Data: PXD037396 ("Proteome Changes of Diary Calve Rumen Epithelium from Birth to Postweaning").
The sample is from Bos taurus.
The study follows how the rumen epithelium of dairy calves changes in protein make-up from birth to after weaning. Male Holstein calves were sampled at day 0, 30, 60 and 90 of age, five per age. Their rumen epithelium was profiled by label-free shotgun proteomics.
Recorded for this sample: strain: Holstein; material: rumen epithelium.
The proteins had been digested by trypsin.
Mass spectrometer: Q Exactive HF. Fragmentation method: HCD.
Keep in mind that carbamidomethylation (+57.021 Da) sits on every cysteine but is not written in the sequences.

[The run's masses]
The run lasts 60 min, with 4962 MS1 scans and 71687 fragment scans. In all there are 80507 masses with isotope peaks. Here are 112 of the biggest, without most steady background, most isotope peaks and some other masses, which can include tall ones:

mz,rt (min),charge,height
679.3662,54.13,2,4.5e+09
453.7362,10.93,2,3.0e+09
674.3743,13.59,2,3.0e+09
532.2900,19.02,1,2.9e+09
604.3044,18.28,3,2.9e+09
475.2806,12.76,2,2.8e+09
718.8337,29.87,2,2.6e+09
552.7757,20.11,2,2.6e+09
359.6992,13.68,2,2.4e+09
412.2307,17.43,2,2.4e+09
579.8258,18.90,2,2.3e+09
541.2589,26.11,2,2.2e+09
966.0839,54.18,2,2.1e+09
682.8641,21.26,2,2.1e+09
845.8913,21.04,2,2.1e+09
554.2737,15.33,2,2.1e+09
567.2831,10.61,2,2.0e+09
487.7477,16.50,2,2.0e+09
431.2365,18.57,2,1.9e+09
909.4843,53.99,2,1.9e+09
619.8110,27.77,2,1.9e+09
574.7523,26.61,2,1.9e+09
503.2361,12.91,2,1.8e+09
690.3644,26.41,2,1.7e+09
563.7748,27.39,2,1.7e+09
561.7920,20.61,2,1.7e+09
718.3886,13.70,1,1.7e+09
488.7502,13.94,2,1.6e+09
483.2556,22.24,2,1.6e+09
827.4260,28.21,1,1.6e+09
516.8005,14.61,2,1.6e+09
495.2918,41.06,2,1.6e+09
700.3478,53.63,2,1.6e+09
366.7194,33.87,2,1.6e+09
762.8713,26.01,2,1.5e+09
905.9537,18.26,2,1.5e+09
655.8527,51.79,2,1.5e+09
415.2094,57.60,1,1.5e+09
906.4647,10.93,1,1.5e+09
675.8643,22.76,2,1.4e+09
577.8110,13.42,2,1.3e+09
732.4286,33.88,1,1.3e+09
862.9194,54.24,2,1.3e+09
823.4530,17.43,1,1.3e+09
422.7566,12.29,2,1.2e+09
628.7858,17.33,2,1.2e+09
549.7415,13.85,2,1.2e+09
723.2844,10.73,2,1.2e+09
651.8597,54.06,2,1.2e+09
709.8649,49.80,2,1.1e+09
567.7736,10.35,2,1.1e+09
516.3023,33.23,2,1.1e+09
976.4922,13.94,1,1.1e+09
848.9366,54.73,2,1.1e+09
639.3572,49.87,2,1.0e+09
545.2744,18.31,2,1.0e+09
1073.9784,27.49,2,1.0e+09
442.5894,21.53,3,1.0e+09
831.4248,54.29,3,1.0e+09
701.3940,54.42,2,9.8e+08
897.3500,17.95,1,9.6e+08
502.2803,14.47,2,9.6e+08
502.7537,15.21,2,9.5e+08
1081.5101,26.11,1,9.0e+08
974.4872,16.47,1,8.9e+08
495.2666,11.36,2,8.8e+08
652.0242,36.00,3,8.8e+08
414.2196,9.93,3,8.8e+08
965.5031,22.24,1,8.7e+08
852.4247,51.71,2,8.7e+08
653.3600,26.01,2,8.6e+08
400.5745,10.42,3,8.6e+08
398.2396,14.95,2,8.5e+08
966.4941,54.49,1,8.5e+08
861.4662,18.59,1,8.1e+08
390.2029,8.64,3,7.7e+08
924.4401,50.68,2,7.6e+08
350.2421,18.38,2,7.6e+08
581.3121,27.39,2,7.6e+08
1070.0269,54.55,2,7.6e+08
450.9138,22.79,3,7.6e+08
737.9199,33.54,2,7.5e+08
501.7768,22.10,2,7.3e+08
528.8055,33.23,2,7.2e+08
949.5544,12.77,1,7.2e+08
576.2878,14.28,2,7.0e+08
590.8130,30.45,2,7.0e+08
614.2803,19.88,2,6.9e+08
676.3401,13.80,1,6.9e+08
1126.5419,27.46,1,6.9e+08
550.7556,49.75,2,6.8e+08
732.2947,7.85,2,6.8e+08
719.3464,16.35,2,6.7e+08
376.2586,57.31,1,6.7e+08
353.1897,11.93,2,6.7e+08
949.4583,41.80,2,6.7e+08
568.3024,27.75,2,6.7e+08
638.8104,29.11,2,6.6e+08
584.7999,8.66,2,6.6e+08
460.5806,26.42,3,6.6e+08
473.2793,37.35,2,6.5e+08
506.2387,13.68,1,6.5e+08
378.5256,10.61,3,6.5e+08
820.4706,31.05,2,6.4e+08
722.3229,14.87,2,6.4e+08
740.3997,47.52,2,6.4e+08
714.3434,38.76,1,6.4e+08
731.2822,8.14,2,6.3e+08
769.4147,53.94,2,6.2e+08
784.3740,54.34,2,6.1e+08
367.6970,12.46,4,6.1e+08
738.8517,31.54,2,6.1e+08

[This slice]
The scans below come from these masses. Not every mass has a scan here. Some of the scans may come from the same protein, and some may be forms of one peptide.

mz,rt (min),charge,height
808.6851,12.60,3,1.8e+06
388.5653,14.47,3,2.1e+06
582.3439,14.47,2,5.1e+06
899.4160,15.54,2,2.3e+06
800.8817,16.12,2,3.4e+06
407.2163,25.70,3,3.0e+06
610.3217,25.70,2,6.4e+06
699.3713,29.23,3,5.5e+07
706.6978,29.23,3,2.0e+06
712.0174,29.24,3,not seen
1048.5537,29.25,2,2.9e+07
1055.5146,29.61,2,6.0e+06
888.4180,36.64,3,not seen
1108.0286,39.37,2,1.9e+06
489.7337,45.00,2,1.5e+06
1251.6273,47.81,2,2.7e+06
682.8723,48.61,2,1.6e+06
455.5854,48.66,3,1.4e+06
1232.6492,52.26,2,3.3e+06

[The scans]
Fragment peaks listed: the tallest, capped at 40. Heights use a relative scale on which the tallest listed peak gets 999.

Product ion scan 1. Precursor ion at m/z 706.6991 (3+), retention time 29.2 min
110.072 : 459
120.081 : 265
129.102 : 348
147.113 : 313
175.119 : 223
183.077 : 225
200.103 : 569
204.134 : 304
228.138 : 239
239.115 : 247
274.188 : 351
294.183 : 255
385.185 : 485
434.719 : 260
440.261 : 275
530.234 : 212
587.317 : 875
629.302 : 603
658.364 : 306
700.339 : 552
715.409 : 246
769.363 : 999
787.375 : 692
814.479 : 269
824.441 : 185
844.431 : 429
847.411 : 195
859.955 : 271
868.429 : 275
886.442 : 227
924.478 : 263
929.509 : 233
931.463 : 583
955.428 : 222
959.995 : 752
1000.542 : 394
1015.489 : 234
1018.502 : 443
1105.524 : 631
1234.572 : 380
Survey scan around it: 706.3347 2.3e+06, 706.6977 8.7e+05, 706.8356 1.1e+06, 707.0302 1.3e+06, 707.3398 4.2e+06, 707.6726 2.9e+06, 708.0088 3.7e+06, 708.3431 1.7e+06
Call: not identified

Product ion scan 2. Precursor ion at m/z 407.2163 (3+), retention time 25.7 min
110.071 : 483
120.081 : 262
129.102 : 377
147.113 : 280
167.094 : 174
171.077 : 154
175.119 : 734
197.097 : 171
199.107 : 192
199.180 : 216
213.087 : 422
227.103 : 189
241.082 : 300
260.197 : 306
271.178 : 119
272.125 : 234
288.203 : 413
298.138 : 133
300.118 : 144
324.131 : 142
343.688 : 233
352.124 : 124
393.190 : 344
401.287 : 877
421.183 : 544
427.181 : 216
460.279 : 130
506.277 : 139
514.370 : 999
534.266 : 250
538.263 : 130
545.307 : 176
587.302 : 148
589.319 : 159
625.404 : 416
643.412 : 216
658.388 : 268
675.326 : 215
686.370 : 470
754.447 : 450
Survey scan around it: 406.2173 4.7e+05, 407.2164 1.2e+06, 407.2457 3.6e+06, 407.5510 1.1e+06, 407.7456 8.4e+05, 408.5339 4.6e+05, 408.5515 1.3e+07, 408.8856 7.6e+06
Call: PEGHLPEAELK
Chance of being right: 99%
Interpreted peaks: 110.071 (H immonium), 129.102 (y1-H2O), 147.113 (y1), 199.107 (a2), 227.103 (b2), 260.197 (y2), 298.138 (internal-PEA), 324.131 (internal-EGH), 343.688 (y6^2), 393.190 (a4), 421.183 (b4), 427.181 (internal-PEAE), 460.279 (y4), 534.266 (b5), 589.319 (y5), 686.370 (y6)

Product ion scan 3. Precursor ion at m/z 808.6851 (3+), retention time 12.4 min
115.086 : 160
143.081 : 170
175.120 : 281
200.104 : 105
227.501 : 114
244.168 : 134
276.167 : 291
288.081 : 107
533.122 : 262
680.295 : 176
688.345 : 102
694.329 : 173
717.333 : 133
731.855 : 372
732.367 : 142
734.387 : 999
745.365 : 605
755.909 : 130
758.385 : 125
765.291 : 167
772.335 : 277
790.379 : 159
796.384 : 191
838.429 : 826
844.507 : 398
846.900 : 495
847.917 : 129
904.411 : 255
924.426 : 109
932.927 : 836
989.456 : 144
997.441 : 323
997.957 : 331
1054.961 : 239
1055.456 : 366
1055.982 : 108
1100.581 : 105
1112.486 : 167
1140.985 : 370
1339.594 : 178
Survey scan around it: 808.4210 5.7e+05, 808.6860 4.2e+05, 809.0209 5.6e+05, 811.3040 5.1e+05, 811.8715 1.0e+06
Call: AAGDDEGDTESQTMTRPQETQR as its M+1 isotope
Chance of being right: 99%
Interpreted peaks: 115.086 (a2), 143.081 (b2), 175.120 (y1), 200.104 (b3), 288.081 (internal-GDD), 688.345 (y11^2), 731.855 (y12^2), 758.385 (y6), 796.384 (y13^2), 846.900 (y14^2), 904.411 (y15^2), 924.426 (y16-NH3^2), 932.927 (y16^2), 997.441 (y17^2), 1054.961 (y18^2), 1055.456 (y18^2 iso1), 1112.486 (y19^2), 1140.985 (y20^2)

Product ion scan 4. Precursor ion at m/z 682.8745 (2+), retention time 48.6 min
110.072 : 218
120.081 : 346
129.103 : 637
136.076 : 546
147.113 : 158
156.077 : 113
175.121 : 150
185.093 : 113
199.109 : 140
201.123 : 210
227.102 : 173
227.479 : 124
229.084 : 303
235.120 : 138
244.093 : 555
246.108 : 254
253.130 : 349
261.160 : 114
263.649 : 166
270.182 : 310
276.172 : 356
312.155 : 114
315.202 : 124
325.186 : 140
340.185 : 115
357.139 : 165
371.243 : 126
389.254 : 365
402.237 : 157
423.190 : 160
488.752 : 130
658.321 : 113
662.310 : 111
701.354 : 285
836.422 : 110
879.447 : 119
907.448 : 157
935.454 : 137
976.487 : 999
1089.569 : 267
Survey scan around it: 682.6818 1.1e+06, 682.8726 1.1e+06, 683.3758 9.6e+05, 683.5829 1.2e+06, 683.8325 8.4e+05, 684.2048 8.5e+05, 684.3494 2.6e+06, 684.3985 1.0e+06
Call: FKLPSFGWSPAK
Chance of being right: 99%
Interpreted peaks: 120.081 (F immonium), 129.103 (y1-H2O), 147.113 (y1), 201.123 (y2-NH3), 276.172 (b2), 315.202 (y3), 371.243 (b3-H2O), 389.254 (b3), 402.237 (y4), 488.752 (y9^2), 879.447 (y8), 976.487 (y9), 1089.569 (y10)

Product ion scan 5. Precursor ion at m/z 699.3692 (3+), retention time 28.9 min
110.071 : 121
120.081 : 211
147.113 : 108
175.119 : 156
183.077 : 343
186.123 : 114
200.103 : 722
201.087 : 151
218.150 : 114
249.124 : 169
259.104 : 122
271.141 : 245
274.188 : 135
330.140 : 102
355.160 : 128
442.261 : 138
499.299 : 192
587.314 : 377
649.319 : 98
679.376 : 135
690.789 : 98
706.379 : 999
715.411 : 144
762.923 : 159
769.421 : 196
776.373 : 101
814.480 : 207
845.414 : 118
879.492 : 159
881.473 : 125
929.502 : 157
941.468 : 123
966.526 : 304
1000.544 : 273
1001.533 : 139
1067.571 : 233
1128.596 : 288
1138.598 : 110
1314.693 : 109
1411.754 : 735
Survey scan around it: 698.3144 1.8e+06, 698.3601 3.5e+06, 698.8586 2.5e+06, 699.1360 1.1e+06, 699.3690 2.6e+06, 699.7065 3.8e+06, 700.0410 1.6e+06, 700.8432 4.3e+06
Call: AQAEATLPSVQADVKPSEVR
Chance of being right: 99%
Interpreted peaks: 175.119 (y1), 183.077 (b2-NH3), 200.103 (b2), 201.087 (internal-AE), 271.141 (b3), 274.188 (y2), 587.314 (y5), 706.379 (y13^2), 715.411 (y6), 762.923 (y14^2), 814.480 (y7), 929.502 (y8), 1000.544 (y9), 1128.596 (y10), 1314.693 (y12), 1411.754 (y13)
Another precursor seems to contribute: GSNATSSLYQAVAK (2+), giving 147.113 (y1), 218.150 (y2), 259.104 (b3), 330.140 (b4), 679.376 (y6), 879.492 (y8), 966.526 (y9), 1067.571 (y10)

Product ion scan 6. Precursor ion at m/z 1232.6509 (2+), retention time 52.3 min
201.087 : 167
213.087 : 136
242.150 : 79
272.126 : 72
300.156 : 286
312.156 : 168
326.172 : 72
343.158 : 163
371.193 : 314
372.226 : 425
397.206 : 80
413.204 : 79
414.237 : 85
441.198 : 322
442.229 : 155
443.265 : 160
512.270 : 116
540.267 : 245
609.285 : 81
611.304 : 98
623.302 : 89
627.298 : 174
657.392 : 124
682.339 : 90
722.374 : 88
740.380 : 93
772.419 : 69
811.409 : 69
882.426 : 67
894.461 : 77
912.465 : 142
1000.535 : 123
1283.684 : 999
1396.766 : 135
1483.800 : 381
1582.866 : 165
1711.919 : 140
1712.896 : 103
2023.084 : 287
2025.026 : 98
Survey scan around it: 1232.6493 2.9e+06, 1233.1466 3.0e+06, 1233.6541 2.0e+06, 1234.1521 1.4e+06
Call: AEVAAPDVEVSLPSVEVDTLAPGAK
Chance of being right: 99%
Interpreted peaks: 201.087 (b2), 213.087 (internal-PD), 242.150 (internal-VAA), 300.156 (b3), 312.156 (internal-PDV), 371.193 (b4), 372.226 (y4), 413.204 (internal-PSVE), 414.237 (a5), 441.198 (internal-PDVE), 442.229 (b5), 443.265 (y5), 512.270 (internal-PSVEV), 540.267 (internal-PDVEV), 627.298 (internal-PDVEVS), 657.392 (y7), 772.419 (y8), 882.426 (b9), 1000.535 (y10), 1283.684 (y13), 1396.766 (y14), 1483.800 (y15), 1582.866 (y16), 1711.919 (y17), 2023.084 (y20)

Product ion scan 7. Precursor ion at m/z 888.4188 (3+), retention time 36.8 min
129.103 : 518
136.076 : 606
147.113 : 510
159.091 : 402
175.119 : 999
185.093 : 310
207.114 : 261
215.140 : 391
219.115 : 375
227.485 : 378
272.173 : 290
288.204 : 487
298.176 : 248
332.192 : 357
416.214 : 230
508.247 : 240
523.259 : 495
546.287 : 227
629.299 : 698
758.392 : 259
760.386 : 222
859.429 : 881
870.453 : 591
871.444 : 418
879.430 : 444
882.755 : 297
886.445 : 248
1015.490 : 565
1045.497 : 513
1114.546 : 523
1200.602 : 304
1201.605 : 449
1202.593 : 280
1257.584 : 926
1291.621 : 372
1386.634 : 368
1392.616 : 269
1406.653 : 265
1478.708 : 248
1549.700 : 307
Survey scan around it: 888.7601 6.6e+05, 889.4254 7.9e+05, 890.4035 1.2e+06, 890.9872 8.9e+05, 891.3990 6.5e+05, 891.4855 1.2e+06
Call: KLNECLQEVYEPDWPGRDEASK
Chance of being right: 90%
Interpreted peaks: 129.103 (y1-H2O), 136.076 (Y immonium), 147.113 (y1), 159.091 (W immonium), 416.214 (y4-H2O), 508.247 (b8^2), 523.259 (y9^2), 629.299 (y11^2), 758.392 (b6), 859.429 (y8), 882.755 (prec-NH3^3), 886.445 (b7), 1015.490 (b8), 1045.497 (y9), 1114.546 (b9), 1257.584 (y11), 1386.634 (y12), 1406.653 (b11), 1549.700 (y13)

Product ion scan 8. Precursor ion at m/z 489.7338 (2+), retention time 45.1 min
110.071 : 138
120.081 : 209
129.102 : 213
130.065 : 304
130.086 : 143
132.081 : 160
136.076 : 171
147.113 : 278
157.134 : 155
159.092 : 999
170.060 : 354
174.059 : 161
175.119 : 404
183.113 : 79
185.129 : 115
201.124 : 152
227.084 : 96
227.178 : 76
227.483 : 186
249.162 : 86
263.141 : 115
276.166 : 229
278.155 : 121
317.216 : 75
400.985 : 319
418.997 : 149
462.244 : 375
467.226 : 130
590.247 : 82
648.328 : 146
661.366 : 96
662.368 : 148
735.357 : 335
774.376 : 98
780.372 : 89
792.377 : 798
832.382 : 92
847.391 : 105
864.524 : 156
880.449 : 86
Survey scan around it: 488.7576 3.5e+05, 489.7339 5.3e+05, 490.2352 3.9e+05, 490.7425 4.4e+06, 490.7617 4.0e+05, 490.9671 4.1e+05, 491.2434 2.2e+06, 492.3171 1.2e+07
Call: WGSWWTR
Chance of being right: 99%
Interpreted peaks: 159.092 (W immonium), 175.119 (y1), 276.166 (y2), 462.244 (y3), 648.328 (y4), 735.357 (y5), 792.377 (y6)

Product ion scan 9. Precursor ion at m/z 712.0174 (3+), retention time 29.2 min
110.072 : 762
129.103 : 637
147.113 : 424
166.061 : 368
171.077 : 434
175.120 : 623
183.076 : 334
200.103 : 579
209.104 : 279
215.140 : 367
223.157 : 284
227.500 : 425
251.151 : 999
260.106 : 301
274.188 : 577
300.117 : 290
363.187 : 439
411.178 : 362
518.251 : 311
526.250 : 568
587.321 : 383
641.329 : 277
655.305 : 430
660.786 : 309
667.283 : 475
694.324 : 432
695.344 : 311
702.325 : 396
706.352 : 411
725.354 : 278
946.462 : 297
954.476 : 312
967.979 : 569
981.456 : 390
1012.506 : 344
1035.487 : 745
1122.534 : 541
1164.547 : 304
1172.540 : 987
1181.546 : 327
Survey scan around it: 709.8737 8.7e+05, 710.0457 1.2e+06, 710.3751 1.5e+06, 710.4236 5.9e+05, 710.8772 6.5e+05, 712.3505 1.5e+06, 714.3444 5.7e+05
Call: AQAEATLPSVQADVKPSEVR with a calcium ion in place of two protons (+37.947 Da); the site is not settled
Chance of being right: 40%
Interpreted peaks: 175.120 (y1), 183.076 (b2-NH3), 200.103 (b2), 274.188 (y2), 587.321 (y5), 706.352 (prec-NH3^3), 725.354 (y13^2), 967.979 (y18^2)

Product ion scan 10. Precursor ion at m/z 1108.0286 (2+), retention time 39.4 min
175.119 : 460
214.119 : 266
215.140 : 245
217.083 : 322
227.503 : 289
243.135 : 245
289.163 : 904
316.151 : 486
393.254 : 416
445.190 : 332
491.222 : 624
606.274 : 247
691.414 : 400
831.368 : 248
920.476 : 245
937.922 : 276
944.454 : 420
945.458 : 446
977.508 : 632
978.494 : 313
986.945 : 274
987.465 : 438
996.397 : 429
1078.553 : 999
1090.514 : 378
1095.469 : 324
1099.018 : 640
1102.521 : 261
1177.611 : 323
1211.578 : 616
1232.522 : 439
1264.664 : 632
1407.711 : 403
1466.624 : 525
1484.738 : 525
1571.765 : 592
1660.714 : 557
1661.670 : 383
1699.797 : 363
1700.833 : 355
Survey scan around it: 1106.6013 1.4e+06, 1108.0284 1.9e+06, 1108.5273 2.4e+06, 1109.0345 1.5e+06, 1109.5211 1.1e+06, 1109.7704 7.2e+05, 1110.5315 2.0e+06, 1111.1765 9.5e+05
Call: TDVEAGASGYSVTGGGDQGIFVK
Chance of being right: 99%
Interpreted peaks: 217.083 (b2), 316.151 (b3), 393.254 (y3), 445.190 (b4), 691.414 (y6), 920.476 (y9), 977.508 (y10), 1078.553 (y11), 1099.018 (prec-H2O^2), 1177.611 (y12), 1264.664 (y13), 1484.738 (y15), 1571.765 (y16), 1699.797 (y18)
Another precursor seems to contribute: EIVNVGHSFHVNFEDSDNR (2+), giving 175.119 (y1), 243.135 (b2), 289.163 (y2), 491.222 (y4), 996.397 (y8), 1095.469 (y9), 1232.522 (y10), 1466.624 (y12), 1660.714 (y14)

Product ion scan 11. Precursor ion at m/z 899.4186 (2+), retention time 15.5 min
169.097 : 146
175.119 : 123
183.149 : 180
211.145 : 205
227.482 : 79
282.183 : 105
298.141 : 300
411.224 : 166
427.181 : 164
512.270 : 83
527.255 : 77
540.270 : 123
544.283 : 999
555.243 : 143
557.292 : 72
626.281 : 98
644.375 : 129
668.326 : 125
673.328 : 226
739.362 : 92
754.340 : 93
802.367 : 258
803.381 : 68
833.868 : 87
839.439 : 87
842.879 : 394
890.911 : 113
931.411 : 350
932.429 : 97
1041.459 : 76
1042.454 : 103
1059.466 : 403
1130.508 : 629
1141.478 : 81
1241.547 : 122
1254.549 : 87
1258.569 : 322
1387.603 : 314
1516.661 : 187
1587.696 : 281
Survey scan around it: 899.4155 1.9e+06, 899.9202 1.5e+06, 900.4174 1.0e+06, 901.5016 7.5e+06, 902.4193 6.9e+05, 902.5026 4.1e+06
Call: LPAEEQAQEEEPGSQR
Chance of being right: 99%
Interpreted peaks: 169.097 (internal-PA), 175.119 (y1), 183.149 (a2), 211.145 (b2), 282.183 (b3), 298.141 (internal-PAE), 411.224 (b4), 427.181 (internal-PAEE), 512.270 (a5), 527.255 (y5-NH3), 540.270 (b5), 544.283 (y5), 555.243 (internal-PAEEQ), 626.281 (internal-PAEEQA), 668.326 (b6), 673.328 (y6), 739.362 (b7), 802.367 (y7), 833.868 (y15-H2O^2), 842.879 (y15^2), 890.911 (prec-NH3^2), 931.411 (y8), 1041.459 (y9-H2O), 1042.454 (y9-NH3), 1059.466 (y9), 1130.508 (y10), 1241.547 (y11-NH3), 1254.549 (b11), 1258.569 (y11), 1387.603 (y12), 1516.661 (y13), 1587.696 (y14)

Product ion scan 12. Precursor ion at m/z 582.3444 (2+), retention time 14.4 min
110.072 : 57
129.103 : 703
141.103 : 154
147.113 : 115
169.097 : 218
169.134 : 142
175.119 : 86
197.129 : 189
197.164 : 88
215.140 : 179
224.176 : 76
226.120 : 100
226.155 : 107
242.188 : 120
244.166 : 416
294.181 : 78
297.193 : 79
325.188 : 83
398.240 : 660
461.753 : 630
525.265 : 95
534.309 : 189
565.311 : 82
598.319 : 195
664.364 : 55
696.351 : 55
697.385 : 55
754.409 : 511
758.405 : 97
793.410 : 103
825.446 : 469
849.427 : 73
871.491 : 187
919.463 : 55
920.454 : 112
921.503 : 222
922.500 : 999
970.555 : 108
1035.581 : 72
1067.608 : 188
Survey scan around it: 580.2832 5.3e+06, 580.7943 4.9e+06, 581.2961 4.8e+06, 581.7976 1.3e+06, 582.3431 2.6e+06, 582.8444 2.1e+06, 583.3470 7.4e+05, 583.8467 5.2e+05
Call: KLPAGVAEPGPK
Chance of being right: 99%
Interpreted peaks: 129.103 (y1-H2O), 141.103 (internal-PA-CO), 147.113 (y1), 169.097 (internal-PA), 224.176 (b2-H2O), 226.120 (internal-PAG), 226.155 (y2-H2O), 242.188 (b2), 244.166 (y2), 325.188 (internal-PAGV), 398.240 (y4), 461.753 (y10^2), 525.265 (internal-PAGVAE), 598.319 (y6), 697.385 (y7), 754.409 (y8), 825.446 (y9), 922.500 (y10), 1035.581 (y11)

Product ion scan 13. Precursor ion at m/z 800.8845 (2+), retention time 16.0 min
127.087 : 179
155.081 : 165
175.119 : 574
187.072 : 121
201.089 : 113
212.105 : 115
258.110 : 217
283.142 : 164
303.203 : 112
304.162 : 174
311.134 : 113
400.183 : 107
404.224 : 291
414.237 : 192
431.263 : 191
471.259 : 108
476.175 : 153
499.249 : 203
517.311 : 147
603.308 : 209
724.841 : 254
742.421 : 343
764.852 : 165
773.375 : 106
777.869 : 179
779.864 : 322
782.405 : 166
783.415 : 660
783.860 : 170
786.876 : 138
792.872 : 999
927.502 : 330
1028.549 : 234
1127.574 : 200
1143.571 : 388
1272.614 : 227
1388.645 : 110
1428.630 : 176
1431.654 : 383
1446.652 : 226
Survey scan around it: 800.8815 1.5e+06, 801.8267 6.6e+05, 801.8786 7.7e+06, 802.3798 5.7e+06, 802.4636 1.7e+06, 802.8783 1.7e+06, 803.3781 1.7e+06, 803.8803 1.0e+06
Call: EGAAEDTQGPQLGTAR
Chance of being right: 99%
Interpreted peaks: 175.119 (y1), 187.072 (b2), 258.110 (b3), 283.142 (internal-QGP), 311.134 (b4-H2O), 404.224 (y4), 517.311 (y5), 742.421 (y7), 782.405 (y8-NH3), 927.502 (y9), 1028.549 (y10), 1143.571 (y11), 1272.614 (y12)

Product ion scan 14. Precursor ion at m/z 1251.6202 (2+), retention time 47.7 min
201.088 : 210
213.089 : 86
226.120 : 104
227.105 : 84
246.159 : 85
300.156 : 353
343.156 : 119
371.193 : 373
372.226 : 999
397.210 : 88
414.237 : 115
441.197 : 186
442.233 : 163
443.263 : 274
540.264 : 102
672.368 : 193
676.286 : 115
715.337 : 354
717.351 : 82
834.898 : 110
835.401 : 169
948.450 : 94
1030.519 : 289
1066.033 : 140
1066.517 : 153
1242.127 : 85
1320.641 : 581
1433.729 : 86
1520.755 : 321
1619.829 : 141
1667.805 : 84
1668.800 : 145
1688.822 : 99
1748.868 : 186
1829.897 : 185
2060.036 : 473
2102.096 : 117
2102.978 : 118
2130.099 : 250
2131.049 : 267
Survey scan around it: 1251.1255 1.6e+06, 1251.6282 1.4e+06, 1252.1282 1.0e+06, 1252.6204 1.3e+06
Call: AEVAAPDVEVSLPSVEVDTLAPGAK, carrying a potassium ion in place of a proton (+37.956 Da) at an undetermined site
Chance of being right: 40%
Interpreted peaks: 201.088 (b2), 226.120 (internal-APG), 300.156 (b3), 371.193 (b4), 372.226 (y4), 414.237 (a5), 442.233 (b5), 443.263 (y5)

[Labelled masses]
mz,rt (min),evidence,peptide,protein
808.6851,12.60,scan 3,AAGDDEGDTESQTMTRPQETQR as its M+1 isotope,AHNAK2
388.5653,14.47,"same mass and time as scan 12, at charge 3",KLPAGVAEPGPK,AHNAK2
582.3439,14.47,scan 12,KLPAGVAEPGPK,AHNAK2
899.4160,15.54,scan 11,LPAEEQAQEEEPGSQR,AHNAK2
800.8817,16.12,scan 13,EGAAEDTQGPQLGTAR,AHNAK2
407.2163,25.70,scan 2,PEGHLPEAELK,AHNAK2
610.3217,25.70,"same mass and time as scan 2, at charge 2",PEGHLPEAELK,AHNAK2
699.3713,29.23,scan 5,AQAEATLPSVQADVKPSEVR,AHNAK2
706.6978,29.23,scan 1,unknown,-
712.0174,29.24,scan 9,"AQAEATLPSVQADVKPSEVR and a calcium ion in place of two protons (+37.947 Da), position not fixed by the fragments (only a guess)","AHNAK2, if the peptide is right"
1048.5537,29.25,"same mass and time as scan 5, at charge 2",AQAEATLPSVQADVKPSEVR,AHNAK2
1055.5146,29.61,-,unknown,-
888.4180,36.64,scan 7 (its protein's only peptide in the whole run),KLNECLQEVYEPDWPGRDEASK,BIN1 (rests on one peptide)
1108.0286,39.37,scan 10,TDVEAGASGYSVTGGGDQGIFVK,AHNAK2
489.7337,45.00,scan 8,WGSWWTR,AHNAK2
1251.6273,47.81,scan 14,AEVAAPDVEVSLPSVEVDTLAPGAK + a potassium ion in place of a proton (+37.956 Da) (site open) (only a guess),"AHNAK2, if the peptide is right"
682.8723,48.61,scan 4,FKLPSFGWSPAK,AHNAK2
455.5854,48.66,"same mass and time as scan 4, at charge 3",FKLPSFGWSPAK,AHNAK2
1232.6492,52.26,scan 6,AEVAAPDVEVSLPSVEVDTLAPGAK,AHNAK2

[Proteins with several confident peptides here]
- Scans 2, 3, 4, 5, 6, 8, 10, 11, 12 and 13: 10 peptides of AHNAK nucleoprotein 2 (AHNAK2, A0A3Q1MK97). These scans cover residues 17-39, 93-104, 194-209, 314-329, 379-385, 393-414, 452-463, 532-551, 571-581 and 627-651 of its 5697 residues. Scans 9 and 14 may belong here too.